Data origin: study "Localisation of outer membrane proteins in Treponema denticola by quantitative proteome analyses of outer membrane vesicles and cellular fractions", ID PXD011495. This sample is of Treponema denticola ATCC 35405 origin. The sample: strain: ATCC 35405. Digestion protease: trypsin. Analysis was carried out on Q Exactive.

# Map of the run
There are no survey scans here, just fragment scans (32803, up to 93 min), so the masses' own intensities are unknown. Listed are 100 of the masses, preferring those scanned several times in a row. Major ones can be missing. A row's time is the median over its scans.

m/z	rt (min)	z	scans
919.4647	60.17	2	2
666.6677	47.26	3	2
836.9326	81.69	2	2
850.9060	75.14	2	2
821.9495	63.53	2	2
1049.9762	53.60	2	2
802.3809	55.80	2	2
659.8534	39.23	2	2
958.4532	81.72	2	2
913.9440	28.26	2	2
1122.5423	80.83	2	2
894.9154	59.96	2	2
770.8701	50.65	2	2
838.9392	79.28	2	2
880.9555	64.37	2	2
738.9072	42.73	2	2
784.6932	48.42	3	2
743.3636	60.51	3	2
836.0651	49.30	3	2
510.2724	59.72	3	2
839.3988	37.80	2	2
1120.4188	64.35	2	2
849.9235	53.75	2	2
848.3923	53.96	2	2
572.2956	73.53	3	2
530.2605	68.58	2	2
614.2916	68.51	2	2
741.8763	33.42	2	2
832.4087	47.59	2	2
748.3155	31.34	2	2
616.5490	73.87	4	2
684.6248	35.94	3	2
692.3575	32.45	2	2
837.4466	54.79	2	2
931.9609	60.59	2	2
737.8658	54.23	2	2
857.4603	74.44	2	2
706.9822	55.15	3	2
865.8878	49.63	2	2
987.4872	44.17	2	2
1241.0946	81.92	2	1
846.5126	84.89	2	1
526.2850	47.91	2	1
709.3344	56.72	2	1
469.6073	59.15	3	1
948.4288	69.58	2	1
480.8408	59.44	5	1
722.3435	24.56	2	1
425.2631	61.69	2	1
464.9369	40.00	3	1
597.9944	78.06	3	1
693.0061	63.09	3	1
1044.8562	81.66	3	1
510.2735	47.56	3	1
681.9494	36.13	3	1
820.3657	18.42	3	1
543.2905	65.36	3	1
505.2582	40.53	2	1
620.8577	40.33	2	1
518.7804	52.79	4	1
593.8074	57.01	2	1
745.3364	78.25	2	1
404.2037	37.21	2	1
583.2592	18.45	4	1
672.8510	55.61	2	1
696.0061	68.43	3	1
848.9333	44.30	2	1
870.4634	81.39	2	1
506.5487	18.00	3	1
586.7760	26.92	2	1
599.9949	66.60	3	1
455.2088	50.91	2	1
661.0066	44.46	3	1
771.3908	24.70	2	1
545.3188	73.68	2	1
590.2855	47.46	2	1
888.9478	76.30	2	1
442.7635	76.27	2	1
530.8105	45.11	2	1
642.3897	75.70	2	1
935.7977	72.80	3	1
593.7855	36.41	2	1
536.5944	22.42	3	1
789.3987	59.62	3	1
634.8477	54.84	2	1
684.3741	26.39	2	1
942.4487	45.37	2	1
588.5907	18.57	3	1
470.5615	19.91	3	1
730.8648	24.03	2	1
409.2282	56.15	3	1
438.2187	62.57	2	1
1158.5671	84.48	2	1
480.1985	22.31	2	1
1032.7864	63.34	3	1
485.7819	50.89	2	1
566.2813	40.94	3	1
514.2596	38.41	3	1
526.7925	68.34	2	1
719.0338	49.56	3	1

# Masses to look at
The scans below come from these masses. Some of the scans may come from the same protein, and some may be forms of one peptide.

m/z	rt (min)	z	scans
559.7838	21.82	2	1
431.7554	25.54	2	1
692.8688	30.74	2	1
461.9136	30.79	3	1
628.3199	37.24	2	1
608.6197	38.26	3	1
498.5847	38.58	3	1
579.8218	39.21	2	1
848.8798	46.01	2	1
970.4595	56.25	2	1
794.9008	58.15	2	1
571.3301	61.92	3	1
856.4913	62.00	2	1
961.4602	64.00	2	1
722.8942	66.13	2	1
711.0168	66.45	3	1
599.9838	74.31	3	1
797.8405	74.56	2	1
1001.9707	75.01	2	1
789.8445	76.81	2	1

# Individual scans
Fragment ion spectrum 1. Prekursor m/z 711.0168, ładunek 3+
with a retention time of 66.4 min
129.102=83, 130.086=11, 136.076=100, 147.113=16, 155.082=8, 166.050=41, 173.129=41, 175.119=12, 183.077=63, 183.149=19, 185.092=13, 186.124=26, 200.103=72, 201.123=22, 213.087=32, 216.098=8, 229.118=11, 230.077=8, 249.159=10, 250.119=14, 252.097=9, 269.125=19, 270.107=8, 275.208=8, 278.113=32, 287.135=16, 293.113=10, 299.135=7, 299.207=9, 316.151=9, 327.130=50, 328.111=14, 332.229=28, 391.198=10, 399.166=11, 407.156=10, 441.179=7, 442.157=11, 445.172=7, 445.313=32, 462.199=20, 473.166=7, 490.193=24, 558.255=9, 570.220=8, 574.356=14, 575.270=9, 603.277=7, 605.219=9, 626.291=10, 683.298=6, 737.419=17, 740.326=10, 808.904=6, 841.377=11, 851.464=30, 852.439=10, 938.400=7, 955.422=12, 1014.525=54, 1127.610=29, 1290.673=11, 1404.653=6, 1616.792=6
Peak labels: y1 +K at 147.11, y2 +K at 275.21, y3 +G at 332.23, y4 +L at 445.31, y5 +E at 574.36, y6 +Y at 737.42, y7 +N at 851.46, y8 +Y at 1014.53, y9 +L at 1127.61, y10 +Y at 1290.67, y13 +PDN at 1616.79, y13²⁺ at 808.90, b2 +AQ at 200.10, b3 +S at 287.14, b8 at 841.38, y1-H2O at 129.10, y1-NH3 at 130.09, b2-NH3 at 183.08, b3-H2O at 269.13, b3-NH3 at 270.11, internal SL-CO at 173.13, internal DP-CO at 185.09, internal GK at 186.12, internal SL at 201.12, internal DP at 213.09, internal QS at 216.10, internal LD at 229.12, internal DN at 230.08, internal NY-CO at 250.12, internal NY at 278.11, internal YE at 293.11, internal LGK at 299.21, internal SLD at 316.15, internal PDN at 327.13, internal NYL at 391.20, internal NYE at 407.16, internal YNY at 441.18, internal DPDN at 442.16, internal PDNY at 490.19, internal YNYE at 570.22, internal PDNYL at 603.28, Y immonium at 136.08
Likeliest peptide: AQSLDPDNYLYNYELGKK (99%)

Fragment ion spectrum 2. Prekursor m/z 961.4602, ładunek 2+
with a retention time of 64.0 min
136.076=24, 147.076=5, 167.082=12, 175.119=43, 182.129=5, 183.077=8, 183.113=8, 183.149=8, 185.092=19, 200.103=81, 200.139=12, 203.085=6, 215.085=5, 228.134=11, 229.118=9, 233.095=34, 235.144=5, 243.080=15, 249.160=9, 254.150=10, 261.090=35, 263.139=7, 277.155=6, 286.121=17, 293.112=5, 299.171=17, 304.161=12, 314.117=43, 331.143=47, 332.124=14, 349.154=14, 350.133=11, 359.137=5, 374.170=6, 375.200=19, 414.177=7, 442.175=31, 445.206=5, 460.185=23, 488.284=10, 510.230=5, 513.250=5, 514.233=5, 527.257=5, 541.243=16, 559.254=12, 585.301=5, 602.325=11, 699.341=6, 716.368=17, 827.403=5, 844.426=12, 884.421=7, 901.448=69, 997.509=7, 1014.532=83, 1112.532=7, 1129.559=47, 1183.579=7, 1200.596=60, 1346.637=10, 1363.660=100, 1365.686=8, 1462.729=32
Peak labels: y1 +R at 175.12, y2 +E at 304.16, y3 +A at 375.20, y4 +L at 488.28, y5 +N at 602.33, y6 +N at 716.37, y7 +Q at 844.43, y8 +G at 901.45, y9 +L at 1014.53, y10 +D at 1129.56, y11 +A at 1200.60, y12 +Y at 1363.66, y13 +V at 1462.73, b2 +EM at 261.09, b3 +A at 332.12, b4 +Q at 460.19, b5 +V at 559.25, y5-NH3 at 585.30, y6-NH3 at 699.34, y7-NH3 at 827.40, y8-NH3 at 884.42, y9-NH3 at 997.51, y10-NH3 at 1112.53, y11-NH3 at 1183.58, y12-NH3 at 1346.64, b2-H2O at 243.08, b3-H2O at 314.12, b4-H2O at 442.18, b5-H2O at 541.24, a2 at 233.10, internal AQ at 200.10, internal QV-CO at 200.14, internal MA at 203.09, internal QV at 228.13, internal DL at 229.12, internal VY-CO at 235.14, internal VY at 263.14, internal AQV at 299.17, internal MAQ at 331.14, internal YAD at 350.13, Y immonium at 136.08
Likeliest peptide: EMAQVYADLGQNNLAER (99%)

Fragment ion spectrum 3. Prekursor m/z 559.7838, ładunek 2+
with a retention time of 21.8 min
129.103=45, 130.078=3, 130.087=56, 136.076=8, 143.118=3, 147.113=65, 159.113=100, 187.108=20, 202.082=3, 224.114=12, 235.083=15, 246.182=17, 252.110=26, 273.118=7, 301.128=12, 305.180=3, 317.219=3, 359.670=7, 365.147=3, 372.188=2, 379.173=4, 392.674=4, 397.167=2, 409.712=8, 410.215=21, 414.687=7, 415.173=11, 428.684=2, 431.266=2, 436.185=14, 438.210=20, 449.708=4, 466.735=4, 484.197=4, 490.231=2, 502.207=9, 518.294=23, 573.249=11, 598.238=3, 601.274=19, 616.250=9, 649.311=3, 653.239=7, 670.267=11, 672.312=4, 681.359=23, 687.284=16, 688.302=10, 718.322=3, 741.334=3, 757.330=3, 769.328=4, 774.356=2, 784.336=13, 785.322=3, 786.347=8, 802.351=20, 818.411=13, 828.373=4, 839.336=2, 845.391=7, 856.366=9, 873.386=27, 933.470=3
Peak labels: y1 +K at 147.11, y2 +V at 246.18, y3 +A at 317.22, y4 +N at 431.27, y5 +S at 518.29, y6 +Y at 681.36, y7 +H at 818.41, y7²⁺ at 409.71, y8²⁺ +N at 466.74, b2 +SV at 187.11, b4 +NH at 438.21, b5 +Y at 601.27, b6 +S at 688.30, b7 +N at 802.35, b8 +A at 873.39, y1-H2O at 129.10, y1-NH3 at 130.09, b7-H2O at 784.34, b7-NH3 at 785.32, b7-H2O²⁺ at 392.67, b8-NH3 at 856.37, b8-NH3²⁺ at 428.68, a2 at 159.11, a4 at 410.22, a7 at 774.36, a8 at 845.39, internal SN at 202.08, internal NH-CO at 224.11, internal NH at 252.11, internal SNA at 273.12, internal HY at 301.13, internal YSN at 365.15, internal SNAV at 372.19, internal NHY at 415.17, internal YSNA at 436.19, internal NHYS at 502.21, Y immonium at 136.08
Likeliest peptide: SVNHYSNAVK (99%)

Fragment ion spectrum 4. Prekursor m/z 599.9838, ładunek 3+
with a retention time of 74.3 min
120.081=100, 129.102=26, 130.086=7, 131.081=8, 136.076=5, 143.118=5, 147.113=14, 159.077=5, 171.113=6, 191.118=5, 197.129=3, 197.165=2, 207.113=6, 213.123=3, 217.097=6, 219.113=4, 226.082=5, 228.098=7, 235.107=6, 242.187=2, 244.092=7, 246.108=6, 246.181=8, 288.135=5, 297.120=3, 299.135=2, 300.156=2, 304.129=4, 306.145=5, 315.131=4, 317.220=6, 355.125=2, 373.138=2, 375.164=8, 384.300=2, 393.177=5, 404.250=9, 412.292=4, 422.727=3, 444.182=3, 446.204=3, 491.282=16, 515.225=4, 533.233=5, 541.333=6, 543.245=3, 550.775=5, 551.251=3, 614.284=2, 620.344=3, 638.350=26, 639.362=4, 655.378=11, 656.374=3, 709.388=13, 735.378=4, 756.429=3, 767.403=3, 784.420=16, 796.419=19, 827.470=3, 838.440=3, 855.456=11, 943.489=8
Peak labels: y1 +K at 147.11, y2 +V at 246.18, y3 +A at 317.22, y4 +S at 404.25, y5 +S at 491.28, y6 +F at 638.35, y7 +A at 709.39, y8 +S at 796.42, y9 +F at 943.49, b2 +KL at 242.19, b4 +GL at 412.29, b5 +E at 541.33, b6 +N at 655.38, b7 +E at 784.42, b8 +A at 855.46, y1-H2O at 129.10, y1-NH3 at 130.09, y6-H2O at 620.34, a4 at 384.30, a7 at 756.43, internal SA-CO at 131.08, internal LG-CO at 143.12, internal SA at 159.08, internal LG at 171.11, internal AF-CO at 191.12, internal FS-CO at 207.11, internal FS-H2O at 217.10, internal AF at 219.11, internal EN-H2O at 226.08, internal SSA-H2O at 228.10, internal FS at 235.11, internal EN at 244.09, internal SSA at 246.11, internal AFS-H2O at 288.14, internal NEA-H2O at 297.12, internal GLE at 300.16, internal AFS at 306.15, internal NEA at 315.13, internal ENE-H2O at 355.13, internal ENE at 373.14, internal SAFS at 393.18, F immonium at 120.08
Likeliest peptide: KLGLENEAFSAFSSAVK (99%)

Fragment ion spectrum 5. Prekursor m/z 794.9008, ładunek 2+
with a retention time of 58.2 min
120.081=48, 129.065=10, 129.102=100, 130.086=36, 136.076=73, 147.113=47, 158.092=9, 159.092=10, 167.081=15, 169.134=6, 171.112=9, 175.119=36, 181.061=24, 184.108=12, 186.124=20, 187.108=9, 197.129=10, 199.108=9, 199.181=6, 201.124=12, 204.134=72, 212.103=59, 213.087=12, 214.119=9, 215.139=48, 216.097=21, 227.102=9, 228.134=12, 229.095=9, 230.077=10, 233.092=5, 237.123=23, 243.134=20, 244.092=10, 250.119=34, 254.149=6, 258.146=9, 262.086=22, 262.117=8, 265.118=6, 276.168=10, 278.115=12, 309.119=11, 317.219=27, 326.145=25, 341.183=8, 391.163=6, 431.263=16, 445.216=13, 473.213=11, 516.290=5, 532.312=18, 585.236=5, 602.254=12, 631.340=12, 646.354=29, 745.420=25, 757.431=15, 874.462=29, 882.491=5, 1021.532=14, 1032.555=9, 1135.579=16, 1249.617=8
Peak labels: y1 +K at 147.11, y2 +G at 204.13, y3 +L at 317.22, y4 +N at 431.26, y5 +T at 532.31, y6 +N at 646.35, y7 +V at 745.42, y8 +E at 874.46, y9 +F at 1021.53, y10 +N at 1135.58, y11 +N at 1249.62, b2 +LE at 243.13, y1-H2O at 129.10, y1-NH3 at 130.09, y2-H2O at 186.12, y2-NH3 at 187.11, a2 at 215.14, internal PNN at 326.15, internal NFE at 391.16, internal PNNF at 473.21, internal PNNFE at 602.25, F immonium at 120.08
Likeliest peptide: LEPNNFEVNTNLGK (99%)

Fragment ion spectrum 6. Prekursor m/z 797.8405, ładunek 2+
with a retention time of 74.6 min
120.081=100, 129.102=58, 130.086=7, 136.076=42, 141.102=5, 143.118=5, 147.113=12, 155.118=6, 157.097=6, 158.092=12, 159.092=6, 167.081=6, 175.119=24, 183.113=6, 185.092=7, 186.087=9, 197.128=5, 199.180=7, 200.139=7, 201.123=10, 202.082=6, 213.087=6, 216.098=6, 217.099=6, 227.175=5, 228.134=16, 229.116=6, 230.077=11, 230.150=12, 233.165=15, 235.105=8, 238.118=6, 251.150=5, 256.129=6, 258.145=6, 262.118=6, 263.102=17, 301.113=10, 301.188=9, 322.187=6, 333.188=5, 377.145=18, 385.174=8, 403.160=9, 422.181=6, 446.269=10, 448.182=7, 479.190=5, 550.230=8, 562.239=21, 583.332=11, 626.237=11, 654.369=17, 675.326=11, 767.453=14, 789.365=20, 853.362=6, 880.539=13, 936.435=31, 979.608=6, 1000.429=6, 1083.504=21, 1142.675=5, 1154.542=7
Peak labels: y1 +R at 175.12, y3 +SC[Carbamidomethyl] at 422.18, y5 +GM[Oxidation] at 626.24, y7 +NL at 853.36, y8 +F at 1000.43, b2 +FD at 263.10, b3 +N at 377.15, b4 +A at 448.18, y1-NH3 at 158.09, y5-CH4SO at 562.24, y6-CH4SO at 675.33, y7-CH4SO at 789.37, y8-CH4SO at 936.44, y9-CH4SO at 1083.50, y10-CH4SO at 1154.54, a2 at 235.11, internal DNA at 301.11, F immonium at 120.08
Likeliest peptide: FDNAFFNLGM[Oxidation]SC[Carbamidomethyl]R (99%)

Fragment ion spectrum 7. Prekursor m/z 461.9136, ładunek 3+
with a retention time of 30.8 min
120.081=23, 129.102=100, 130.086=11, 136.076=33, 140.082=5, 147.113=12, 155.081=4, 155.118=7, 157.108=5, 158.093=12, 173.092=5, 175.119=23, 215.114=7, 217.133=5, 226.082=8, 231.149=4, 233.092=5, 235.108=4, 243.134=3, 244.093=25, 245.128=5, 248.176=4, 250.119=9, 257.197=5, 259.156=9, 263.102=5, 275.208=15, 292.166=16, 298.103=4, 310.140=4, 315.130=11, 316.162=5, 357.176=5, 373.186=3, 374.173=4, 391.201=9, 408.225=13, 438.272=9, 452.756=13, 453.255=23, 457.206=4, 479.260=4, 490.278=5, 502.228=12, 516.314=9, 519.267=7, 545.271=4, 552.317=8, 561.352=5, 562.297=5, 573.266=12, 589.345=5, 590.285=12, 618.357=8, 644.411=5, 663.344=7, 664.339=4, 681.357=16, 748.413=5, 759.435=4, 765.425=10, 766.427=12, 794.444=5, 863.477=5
Peak labels: y1 +K at 147.11, y2 +K at 275.21, y3 +Y at 438.27, y4 +N at 552.32, y5 +E at 681.36, y6 +I at 794.44, b3 +KFD at 391.20, y1-H2O at 129.10, y1-NH3 at 130.09, y2-H2O at 257.20, y5-H2O at 663.34, y5-NH3 at 664.34, b3-H2O at 373.19, b3-NH3 at 374.17, b4-NH3 at 502.23, b5-NH3 at 573.27, a2 at 248.18, internal DQA at 315.13, internal IEN at 357.18, F immonium at 120.08, Y immonium at 136.08
Likeliest peptide: KFDQAIENYKK (99%)

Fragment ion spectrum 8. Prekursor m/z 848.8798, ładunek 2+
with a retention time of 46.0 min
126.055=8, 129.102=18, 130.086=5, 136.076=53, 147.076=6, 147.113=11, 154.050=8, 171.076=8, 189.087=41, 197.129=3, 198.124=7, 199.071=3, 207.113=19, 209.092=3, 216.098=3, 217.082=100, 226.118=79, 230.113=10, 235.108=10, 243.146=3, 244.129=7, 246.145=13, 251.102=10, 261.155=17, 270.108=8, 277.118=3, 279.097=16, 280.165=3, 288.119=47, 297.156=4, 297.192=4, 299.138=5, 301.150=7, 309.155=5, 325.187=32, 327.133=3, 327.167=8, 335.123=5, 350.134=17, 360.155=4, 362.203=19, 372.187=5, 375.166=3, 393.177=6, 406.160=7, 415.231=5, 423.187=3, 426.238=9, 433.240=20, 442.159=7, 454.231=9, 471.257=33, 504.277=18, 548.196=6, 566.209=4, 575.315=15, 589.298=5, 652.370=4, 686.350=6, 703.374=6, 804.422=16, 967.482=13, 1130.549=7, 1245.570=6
Peak labels: y1 +K at 147.11, y2 +N at 261.16, y3 +T at 362.20, y4 +A at 433.24, y5 +A at 504.28, y6 +A at 575.32, y7 +Q at 703.37, y8 +T at 804.42, y9 +Y at 967.48, y10 +Y at 1130.55, y11 +D at 1245.57, b2 +SE at 217.08, b3 +A at 288.12, b5 +YD at 566.21, y1-H2O at 129.10, y1-NH3 at 130.09, y2-H2O at 243.15, y2-NH3 at 244.13, y4-H2O at 415.23, y7-NH3 at 686.35, b2-H2O at 199.07, b3-H2O at 270.11, b5-H2O at 548.20, a2 at 189.09, internal AY-CO at 207.11, internal TN at 216.10, internal TQ at 230.11, internal AY at 235.11, internal YD-CO at 251.10, internal YD at 279.10, internal YY-CO at 299.14, internal TQA at 301.15, internal YY at 327.13, internal AYD at 350.13, internal TQAA at 372.19, internal YTQ-H2O at 375.17, internal YTQ at 393.18, internal YDY at 442.16, Y immonium at 136.08
Likeliest peptide: SEAYDYYTQAAATNK via the M+1 peak (99%)

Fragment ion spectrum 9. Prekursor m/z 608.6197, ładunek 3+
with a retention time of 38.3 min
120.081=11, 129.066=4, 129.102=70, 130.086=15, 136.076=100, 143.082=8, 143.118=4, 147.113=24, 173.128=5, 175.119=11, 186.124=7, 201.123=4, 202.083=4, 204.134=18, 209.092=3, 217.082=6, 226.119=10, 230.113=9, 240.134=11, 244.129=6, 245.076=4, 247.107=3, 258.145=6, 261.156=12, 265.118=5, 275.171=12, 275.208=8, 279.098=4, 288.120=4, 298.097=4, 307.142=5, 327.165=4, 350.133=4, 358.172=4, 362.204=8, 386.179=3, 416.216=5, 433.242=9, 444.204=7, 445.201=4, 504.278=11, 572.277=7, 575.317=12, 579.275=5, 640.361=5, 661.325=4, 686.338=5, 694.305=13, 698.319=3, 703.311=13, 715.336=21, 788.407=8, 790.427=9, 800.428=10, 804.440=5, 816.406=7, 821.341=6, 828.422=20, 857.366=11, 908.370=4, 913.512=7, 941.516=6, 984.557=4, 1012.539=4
Peak labels: y1 +K at 147.11, y2 +N at 261.16, y3 +T at 362.20, y4 +A at 433.24, y5 +A at 504.28, y6 +A at 575.32, b4 at 416.22, b5 +Y at 579.28, b6 +D at 694.31, b7 +Y at 857.37, y1-H2O at 129.10, y1-NH3 at 130.09, y2-NH3 at 244.13, b3-H2O at 327.17, internal SEA at 288.12, internal AYD at 350.13, internal AATN at 358.17, Y immonium at 136.08
Likeliest peptide: KSEAYDYYTQAAATNK (98%)

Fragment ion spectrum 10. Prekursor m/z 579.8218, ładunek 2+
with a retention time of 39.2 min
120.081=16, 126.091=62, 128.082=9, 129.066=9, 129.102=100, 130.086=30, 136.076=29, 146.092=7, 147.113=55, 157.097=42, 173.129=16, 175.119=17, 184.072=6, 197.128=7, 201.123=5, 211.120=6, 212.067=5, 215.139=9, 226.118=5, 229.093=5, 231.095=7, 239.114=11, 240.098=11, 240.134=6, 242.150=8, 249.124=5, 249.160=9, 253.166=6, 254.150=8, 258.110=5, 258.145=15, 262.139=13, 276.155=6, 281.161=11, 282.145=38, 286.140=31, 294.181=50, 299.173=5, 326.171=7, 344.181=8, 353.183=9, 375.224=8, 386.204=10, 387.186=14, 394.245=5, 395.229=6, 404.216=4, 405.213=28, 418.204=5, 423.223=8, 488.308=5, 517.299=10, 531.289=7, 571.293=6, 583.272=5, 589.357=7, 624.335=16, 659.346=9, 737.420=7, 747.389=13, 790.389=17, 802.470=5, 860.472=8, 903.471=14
Peak labels: y1 +K at 147.11, y3 +EV at 375.22, y6 +DKE at 747.39, y7 +I at 860.47, b3 +GIQ at 299.17, y1-H2O at 129.10, y1-NH3 at 130.09, b3-H2O at 281.16, b3-NH3 at 282.15, b4-H2O at 394.25, b4-NH3 at 395.23
Likeliest peptide: GIQIDKEEVK (30%); else LYGLKGDYTK via the M+1 peak (20%)
More than one sequence is compatible with the scan.

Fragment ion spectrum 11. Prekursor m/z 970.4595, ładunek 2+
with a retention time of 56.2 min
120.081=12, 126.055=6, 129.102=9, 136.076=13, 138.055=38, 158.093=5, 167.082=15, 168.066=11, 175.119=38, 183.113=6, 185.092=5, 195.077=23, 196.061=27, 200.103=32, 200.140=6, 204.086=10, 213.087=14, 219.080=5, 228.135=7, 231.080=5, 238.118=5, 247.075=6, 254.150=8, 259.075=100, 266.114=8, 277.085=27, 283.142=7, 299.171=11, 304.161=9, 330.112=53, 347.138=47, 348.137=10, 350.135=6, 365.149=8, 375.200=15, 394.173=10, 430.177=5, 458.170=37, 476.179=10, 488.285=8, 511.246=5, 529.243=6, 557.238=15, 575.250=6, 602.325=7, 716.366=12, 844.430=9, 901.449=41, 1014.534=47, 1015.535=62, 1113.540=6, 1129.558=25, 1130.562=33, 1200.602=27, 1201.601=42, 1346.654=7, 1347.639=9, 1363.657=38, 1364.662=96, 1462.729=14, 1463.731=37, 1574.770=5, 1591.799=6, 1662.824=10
Peak labels: y1 +R at 175.12, y2 +E at 304.16, y3 +A at 375.20, y4 +L at 488.29, y5 +N at 602.33, y6 +N at 716.37, y7 +Q at 844.43, y8 +G at 901.45, y9 +L at 1014.53, y10 +D at 1129.56, y11 +A at 1200.60, y12 +Y at 1363.66, y13 +V at 1462.73, b2 +EM[Oxidation] at 277.09, b4 +AQ at 476.18, b5 +V at 575.25, y1-NH3 at 158.09, b2-CH4SO at 213.09, b2-H2O at 259.08, b3-H2O at 330.11, b4-H2O at 458.17, b5-H2O at 557.24, internal AQ at 200.10, internal QV-CO at 200.14, internal M[Oxidation]A at 219.08, internal QV at 228.14, internal AQV at 299.17, internal M[Oxidation]AQ at 347.14, internal YAD at 350.14, Y immonium at 136.08, y9 M+1 at 1015.54, y10 M+1 at 1130.56, y11 M+1 at 1201.60, y12 M+1 at 1364.66, y13 M+1 at 1463.73
Likeliest peptide: EM[Oxidation]AQVYADLGQNNLAER via the M+2 peak (99%)

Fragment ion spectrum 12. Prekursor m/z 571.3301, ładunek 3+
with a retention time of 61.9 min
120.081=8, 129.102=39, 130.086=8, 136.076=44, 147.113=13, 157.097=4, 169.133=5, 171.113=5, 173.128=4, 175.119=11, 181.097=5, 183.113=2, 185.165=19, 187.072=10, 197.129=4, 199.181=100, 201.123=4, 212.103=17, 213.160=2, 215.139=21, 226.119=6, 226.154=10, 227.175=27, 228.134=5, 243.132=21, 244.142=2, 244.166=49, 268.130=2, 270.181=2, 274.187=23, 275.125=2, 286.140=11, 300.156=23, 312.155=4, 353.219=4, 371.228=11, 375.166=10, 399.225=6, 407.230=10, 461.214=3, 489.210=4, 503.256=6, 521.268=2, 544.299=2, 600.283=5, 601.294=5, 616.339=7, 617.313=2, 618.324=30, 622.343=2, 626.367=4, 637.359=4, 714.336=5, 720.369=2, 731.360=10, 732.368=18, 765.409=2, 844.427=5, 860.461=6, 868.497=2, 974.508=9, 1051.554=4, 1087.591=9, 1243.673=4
Peak labels: y1 +K at 147.11, y2 +P at 244.17, y3 +Y at 407.23, y4 +N at 521.27, y5 +P at 618.32, y6 +N at 732.37, y7 +K at 860.46, y8 +N at 974.51, y9 +L at 1087.59, y9²⁺ at 544.30, y11 +GV at 1243.67, y11²⁺ at 622.34, b2 +LI at 227.18, y1-H2O at 129.10, y1-NH3 at 130.09, y2-H2O at 226.15, y5-NH3 at 601.29, a2 at 199.18, internal GV at 157.10, internal VL-CO at 185.17, internal EG at 187.07, internal NP at 212.10, internal VL at 213.16, internal LE-CO at 215.14, internal LN at 228.13, internal LE at 243.13, internal EGV-H2O at 268.13, internal GVL at 270.18, internal EGV at 286.14, internal LEG at 300.16, internal PNY at 375.17, internal LEGV at 399.23, internal NPNY at 489.21, Y immonium at 136.08
Likeliest peptide: LILEGVLNKNPNYPK (99%)

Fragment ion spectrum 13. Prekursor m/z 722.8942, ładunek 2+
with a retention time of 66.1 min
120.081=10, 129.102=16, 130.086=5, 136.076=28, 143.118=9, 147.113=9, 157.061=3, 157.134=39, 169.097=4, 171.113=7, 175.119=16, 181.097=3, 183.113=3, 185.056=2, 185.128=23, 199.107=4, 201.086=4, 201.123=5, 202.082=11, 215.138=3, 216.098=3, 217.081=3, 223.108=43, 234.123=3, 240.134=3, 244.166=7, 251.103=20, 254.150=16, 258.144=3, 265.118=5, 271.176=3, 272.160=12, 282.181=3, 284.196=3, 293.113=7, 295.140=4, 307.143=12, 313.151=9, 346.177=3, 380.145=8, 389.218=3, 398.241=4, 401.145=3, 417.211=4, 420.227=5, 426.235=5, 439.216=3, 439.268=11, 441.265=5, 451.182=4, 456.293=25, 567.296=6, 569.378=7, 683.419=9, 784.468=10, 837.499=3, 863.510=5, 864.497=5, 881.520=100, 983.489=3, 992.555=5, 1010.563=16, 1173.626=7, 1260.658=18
Peak labels: y1 +R at 175.12, y4 +PAL at 456.29, y5 +L at 569.38, y6 +N at 683.42, y7 +T at 784.47, y8 +P at 881.52, y8²⁺ at 441.27, y9 +E at 1010.56, y10 +Y at 1173.63, y11 +S at 1260.66, b2 +AI at 185.13, b3 +S at 272.16, y2-NH3 at 271.18, y4-NH3 at 439.27, y8-H2O at 863.51, y8-NH3 at 864.50, y9-H2O at 992.56, b3-H2O at 254.15, b4-H2O at 417.21, a2 at 157.13, a3 at 244.17, internal PA at 169.10, internal PT-CO at 171.11, internal PT-H2O at 181.10, internal IS-H2O at 183.11, internal PT at 199.11, internal IS at 201.12, internal TN at 216.10, internal SY-CO at 223.11, internal SY at 251.10, internal YE-CO at 265.12, internal LPA at 282.18, internal YE at 293.11, internal PTN-H2O at 295.14, internal PTN at 313.15, internal SYE at 380.15, internal PTNL at 426.24, Y immonium at 136.08
Likeliest peptide: AISYEPTNLPALR (99%)

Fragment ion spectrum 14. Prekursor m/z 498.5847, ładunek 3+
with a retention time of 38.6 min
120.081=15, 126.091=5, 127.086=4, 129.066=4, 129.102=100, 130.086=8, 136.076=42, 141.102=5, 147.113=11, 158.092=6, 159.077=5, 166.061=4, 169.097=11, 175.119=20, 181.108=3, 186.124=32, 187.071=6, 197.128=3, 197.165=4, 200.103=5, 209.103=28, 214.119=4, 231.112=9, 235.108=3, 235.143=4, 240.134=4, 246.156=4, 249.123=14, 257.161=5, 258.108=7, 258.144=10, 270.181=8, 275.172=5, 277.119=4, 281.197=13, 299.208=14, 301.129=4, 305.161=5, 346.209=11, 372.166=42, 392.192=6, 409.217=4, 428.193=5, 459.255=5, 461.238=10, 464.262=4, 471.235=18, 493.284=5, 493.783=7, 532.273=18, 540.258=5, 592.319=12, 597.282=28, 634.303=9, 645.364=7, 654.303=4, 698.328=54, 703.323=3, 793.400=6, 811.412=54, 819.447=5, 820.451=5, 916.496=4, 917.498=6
Peak labels: y1 +K at 147.11, y2 +Q at 275.17, y3 +A at 346.21, y4 +D at 461.24, y5 +A at 532.27, y6 +I at 645.36, b2 +AH at 209.10, b3 +Y at 372.17, b4 +V at 471.24, b5 +Y at 634.30, y1-H2O at 129.10, y1-NH3 at 130.09, y2-H2O at 257.16, y2-NH3 at 258.14, b6-H2O at 703.32, a2 at 181.11, internal ADA at 258.11, Y immonium at 136.08
Likeliest peptide: AHYVYSQIADAQK (99%)

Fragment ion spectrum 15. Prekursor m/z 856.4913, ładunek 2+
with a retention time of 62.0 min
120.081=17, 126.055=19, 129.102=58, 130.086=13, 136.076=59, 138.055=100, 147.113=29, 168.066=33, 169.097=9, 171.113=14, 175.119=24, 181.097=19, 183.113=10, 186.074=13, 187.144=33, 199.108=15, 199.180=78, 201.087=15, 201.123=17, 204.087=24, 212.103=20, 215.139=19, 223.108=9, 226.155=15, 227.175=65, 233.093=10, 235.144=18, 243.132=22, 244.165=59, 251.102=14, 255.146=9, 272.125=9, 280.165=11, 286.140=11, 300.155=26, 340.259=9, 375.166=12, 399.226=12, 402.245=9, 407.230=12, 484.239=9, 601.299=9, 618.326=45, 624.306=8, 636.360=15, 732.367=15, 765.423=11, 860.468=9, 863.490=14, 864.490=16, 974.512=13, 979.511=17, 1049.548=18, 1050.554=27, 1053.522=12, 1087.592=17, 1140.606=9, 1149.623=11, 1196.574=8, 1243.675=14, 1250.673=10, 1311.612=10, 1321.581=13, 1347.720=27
Same neutral mass as scan 12, in a different charge state and at about the same time. Recurring here: scan 12's y2, y3, y5, y6, y7, y8, y9 and y11.
Peak labels: y1 +K at 147.11, y2 +P at 244.17, y3 +Y at 407.23, y5 +PN at 618.33, y6 +N at 732.37, y7 +K at 860.47, y8 +N at 974.51, y9 +L at 1087.59, y11 +GV at 1243.68, b2 +LI at 227.18, b3 +L at 340.26, y1-H2O at 129.10, y1-NH3 at 130.09, y2-H2O at 226.16, y5-NH3 at 601.30, a2 at 199.18, internal EGV at 286.14, internal LEG at 300.16, internal PNY at 375.17, internal LEGV at 399.23, Y immonium at 136.08
Likeliest peptide: LILEGVLNKNPNYPK (99%)

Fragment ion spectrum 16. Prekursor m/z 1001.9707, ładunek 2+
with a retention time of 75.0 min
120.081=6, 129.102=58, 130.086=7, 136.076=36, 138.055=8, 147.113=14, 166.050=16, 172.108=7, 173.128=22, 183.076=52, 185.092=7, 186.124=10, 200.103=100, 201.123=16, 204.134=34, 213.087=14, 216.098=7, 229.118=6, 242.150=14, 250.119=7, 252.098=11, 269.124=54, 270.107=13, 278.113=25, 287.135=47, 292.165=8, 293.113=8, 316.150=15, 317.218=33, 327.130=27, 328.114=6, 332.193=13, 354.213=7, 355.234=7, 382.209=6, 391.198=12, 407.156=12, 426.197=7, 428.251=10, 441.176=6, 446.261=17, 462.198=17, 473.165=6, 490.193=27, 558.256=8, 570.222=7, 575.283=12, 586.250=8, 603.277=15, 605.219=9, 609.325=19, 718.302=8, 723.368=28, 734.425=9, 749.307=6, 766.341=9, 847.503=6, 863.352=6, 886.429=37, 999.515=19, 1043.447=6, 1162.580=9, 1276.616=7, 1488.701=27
Against scan 1, the neutral mass is about 128.10 Da lighter. The peaks in common include scan 1's b2, b3 and y1. Moved by the same mass: that scan's y3 to 204.13 (y2 here), y4 to 317.22 (y3 here), y5 to 446.26 (y4 here), y6 to 609.33 (y5 here), y7 to 723.37 (y6 here).
Peak labels: y1 +K at 147.11, y2 +G at 204.13, y3 +L at 317.22, y4 +E at 446.26, y5 +Y at 609.33, y6 +N at 723.37, y7 +Y at 886.43, y8 +L at 999.52, y9 +Y at 1162.58, y10 +N at 1276.62, y12 +PD at 1488.70, b2 +AQ at 200.10, b3 +S at 287.14, y1-H2O at 129.10, y1-NH3 at 130.09, y2-H2O at 186.12, y4-H2O at 428.25, b2-NH3 at 183.08, b3-H2O at 269.12, b3-NH3 at 270.11, b4-H2O at 382.21, a2 at 172.11, internal SL-CO at 173.13, internal DP-CO at 185.09, internal SL at 201.12, internal DP at 213.09, internal QS at 216.10, internal LD at 229.12, internal NY-CO at 250.12, internal NY at 278.11, internal YE at 293.11, internal SLD at 316.15, internal PDN at 327.13, internal DPD at 328.11, internal NYL at 391.20, internal NYE at 407.16, internal YNY at 441.18, internal PDNY at 490.19, internal YNYE at 570.22, internal PDNYL at 603.28, internal PDNYLY at 766.34, Y immonium at 136.08
Likeliest peptide: AQSLDPDNYLYNYELGK (99%)

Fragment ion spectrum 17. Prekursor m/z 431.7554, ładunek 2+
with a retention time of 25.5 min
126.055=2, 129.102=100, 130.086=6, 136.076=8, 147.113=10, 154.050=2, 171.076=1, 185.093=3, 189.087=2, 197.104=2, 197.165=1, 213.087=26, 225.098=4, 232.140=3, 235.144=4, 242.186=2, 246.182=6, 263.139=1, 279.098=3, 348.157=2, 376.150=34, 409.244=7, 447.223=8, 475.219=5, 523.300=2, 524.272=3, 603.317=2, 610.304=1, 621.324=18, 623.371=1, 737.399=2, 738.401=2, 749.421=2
Peak labels: y1 +K at 147.11, y2 +V at 246.18, y3 +Y at 409.24, y4 +D at 524.27, y5 +P at 621.32, y6 +K at 749.42, b2 +IK at 242.19, y1-H2O at 129.10, y1-NH3 at 130.09, y5-H2O at 603.32, internal PDY at 376.15, internal PDYV at 475.22, Y immonium at 136.08
Likeliest peptide: IKPDYVK (95%)

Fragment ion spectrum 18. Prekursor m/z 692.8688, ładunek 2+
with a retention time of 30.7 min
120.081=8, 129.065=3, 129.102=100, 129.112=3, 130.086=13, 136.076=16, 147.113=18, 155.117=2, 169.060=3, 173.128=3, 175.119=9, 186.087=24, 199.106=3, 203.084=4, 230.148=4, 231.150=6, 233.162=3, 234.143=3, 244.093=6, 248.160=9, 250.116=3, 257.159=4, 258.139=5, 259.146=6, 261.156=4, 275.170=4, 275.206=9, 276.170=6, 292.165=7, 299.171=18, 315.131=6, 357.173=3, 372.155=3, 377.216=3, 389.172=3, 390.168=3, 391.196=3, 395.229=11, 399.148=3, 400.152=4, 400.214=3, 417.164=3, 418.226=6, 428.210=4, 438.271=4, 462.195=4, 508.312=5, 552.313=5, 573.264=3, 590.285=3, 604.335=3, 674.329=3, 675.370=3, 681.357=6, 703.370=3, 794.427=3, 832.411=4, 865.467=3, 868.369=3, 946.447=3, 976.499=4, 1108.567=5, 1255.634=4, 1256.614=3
Peak labels: y1 +K at 147.11, y2 +K at 275.21, y3 +Y at 438.27, y4 +N at 552.31, y5 +E at 681.36, y6 +I at 794.43, y7 +A at 865.47, y9 +DQ at 1108.57, y10 +F at 1255.63, b2 +KF at 276.17, b3 +D at 391.20, b5 +QA at 590.29, b6 +I at 703.37, b7 +E at 832.41, b8 +N at 946.45, y1-H2O at 129.10, y1-NH3 at 130.09, y8-NH3 at 976.50, b2-NH3 at 259.15, b5-NH3 at 573.26, internal DQA at 315.13, internal IEN at 357.17, internal DQAI at 428.21, internal FDQA at 462.20, F immonium at 120.08, Y immonium at 136.08
Likeliest peptide: KFDQAIENYKK via the M+1 peak (99%)

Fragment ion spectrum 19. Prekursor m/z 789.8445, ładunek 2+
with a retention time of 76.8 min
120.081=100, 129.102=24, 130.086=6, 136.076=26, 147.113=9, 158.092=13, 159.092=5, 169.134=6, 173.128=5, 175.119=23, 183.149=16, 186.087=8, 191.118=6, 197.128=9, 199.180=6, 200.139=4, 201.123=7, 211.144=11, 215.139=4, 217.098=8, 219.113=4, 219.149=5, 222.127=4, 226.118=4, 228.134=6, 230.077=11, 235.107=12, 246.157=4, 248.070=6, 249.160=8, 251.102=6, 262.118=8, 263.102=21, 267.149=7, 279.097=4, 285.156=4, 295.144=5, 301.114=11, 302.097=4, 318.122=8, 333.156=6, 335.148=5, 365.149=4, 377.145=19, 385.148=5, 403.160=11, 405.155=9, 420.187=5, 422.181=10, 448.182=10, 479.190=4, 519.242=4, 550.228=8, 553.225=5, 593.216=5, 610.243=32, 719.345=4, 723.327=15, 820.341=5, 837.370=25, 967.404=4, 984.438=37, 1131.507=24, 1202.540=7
Relative to scan 6, this peptide measures about 15.99 Da lighter. Shared peaks include scan 6's b2, b3, b4, y1 and y3. Moved by the same mass: that scan's y5 to 610.24, y7 to 837.37, y8 to 984.44.
Peak labels: y1 +R at 175.12, y2 +C[Carbamidomethyl] at 335.15, y3 +S at 422.18, y4 +M at 553.23, y5 +G at 610.24, y6 +L at 723.33, y7 +N at 837.37, y8 +F at 984.44, y9 +F at 1131.51, y10 +A at 1202.54, b2 +FD at 263.10, b3 +N at 377.15, b4 +A at 448.18, y1-NH3 at 158.09, y2-NH3 at 318.12, y3-NH3 at 405.16, y5-NH3 at 593.22, y7-NH3 at 820.34, y8-NH3 at 967.40, a2 at 235.11, a4 at 420.19, internal NA at 186.09, internal AF-CO at 191.12, internal NL-CO at 200.14, internal AF at 219.11, internal NL at 228.13, internal DN at 230.08, internal SC[Carbamidomethyl] at 248.07, internal FN at 262.12, internal FF-CO at 267.15, internal NLG at 285.16, internal FF at 295.14, internal DNA at 301.11, internal NAF at 333.16, F immonium at 120.08
Likeliest peptide: FDNAFFNLGMSC[Carbamidomethyl]R (99%)

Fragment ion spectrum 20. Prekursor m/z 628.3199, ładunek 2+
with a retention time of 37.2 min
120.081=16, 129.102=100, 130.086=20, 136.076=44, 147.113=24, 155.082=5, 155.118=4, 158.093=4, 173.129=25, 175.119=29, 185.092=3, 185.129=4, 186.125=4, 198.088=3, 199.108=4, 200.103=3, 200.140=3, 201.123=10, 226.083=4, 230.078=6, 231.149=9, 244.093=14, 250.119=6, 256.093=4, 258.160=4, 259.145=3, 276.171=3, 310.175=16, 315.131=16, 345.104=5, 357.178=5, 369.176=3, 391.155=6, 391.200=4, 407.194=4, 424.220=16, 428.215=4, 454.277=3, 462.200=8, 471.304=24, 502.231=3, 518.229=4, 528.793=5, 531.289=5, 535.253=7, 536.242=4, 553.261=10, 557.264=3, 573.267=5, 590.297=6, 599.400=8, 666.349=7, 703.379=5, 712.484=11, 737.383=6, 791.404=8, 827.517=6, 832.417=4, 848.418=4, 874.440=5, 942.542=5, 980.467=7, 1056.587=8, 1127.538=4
Compared with scan 7, the neutral mass is about 128.09 Da lighter. The peaks in common include that scan's b3 and y1. Shifted by that mass: that scan's y3 to 310.18 (y2 here), y4 to 424.22 (y3 here), y5 to 553.26 (y4 here), y6 to 666.35 (y5 here).
Peak labels: y1 +K at 147.11, y2 +Y at 310.18, y3 +N at 424.22, y4 +E at 553.26, y5 +I at 666.35, y6 +A at 737.38, y8 +DQ at 980.47, y9 +F at 1127.54, b2 +KF at 276.17, b3 +D at 391.20, b5 +QA at 590.30, b6 +I at 703.38, b7 +E at 832.42, y1-H2O at 129.10, y1-NH3 at 130.09, y3-NH3 at 407.19, y4-H2O at 535.25, y4-NH3 at 536.24, y7-NH3 at 848.42, b2-H2O at 258.16, b2-NH3 at 259.15, b4-NH3 at 502.23, b5-NH3 at 573.27, internal DQA at 315.13, internal IEN at 357.18, internal DQAI at 428.22, internal FDQA at 462.20, F immonium at 120.08, Y immonium at 136.08
Likeliest peptide: KFDQAIENYK (99%)

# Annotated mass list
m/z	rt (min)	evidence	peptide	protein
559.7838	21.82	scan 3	SVNHYSNAVK	TPR domain protein (Q73NM5)
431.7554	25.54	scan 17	IKPDYVK	TPR domain protein (Q73NM5)
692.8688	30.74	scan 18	KFDQAIENYKK via the M+1 peak	TPR domain protein (Q73NM5)
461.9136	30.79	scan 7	KFDQAIENYKK	TPR domain protein (Q73NM5)
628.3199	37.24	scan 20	KFDQAIENYK	TPR domain protein (Q73NM5)
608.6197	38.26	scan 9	KSEAYDYYTQAAATNK	TPR domain protein (Q73NM5)
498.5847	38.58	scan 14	AHYVYSQIADAQK	TPR domain protein (Q73NM5)
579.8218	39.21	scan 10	GIQIDKEEVK (only a guess)	-
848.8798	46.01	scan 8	SEAYDYYTQAAATNK via the M+1 peak	TPR domain protein (Q73NM5)
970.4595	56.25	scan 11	EM[Oxidation]AQVYADLGQNNLAER via the M+2 peak	TPR domain protein (Q73NM5)
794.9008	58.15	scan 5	LEPNNFEVNTNLGK	TPR domain protein (Q73NM5)
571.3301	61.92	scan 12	LILEGVLNKNPNYPK	TPR domain protein (Q73NM5)
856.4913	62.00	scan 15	LILEGVLNKNPNYPK	TPR domain protein (Q73NM5)
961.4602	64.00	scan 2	EMAQVYADLGQNNLAER	TPR domain protein (Q73NM5)
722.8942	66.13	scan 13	AISYEPTNLPALR	TPR domain protein (Q73NM5)
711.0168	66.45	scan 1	AQSLDPDNYLYNYELGKK	TPR domain protein (Q73NM5)
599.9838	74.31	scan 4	KLGLENEAFSAFSSAVK	TPR domain protein (Q73NM5)
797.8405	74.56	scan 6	FDNAFFNLGM[Oxidation]SC[Carbamidomethyl]R	TPR domain protein (Q73NM5)
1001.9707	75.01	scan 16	AQSLDPDNYLYNYELGK	TPR domain protein (Q73NM5)
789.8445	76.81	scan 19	FDNAFFNLGMSC[Carbamidomethyl]R	TPR domain protein (Q73NM5)

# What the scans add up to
- Scans 1, 2, 3, 4, 5, 6, 7, 8, 9, 11, 12, 13, 14, 15, 16, 17, 18, 19 and 20: 15 peptides of TPR domain protein (TDE_1127, Q73NM5). These scans cover residues 341-353, 365-382, 406-442, 456-496, 559-574, 606-619, 630-639 and 700-714 of its 725 residues.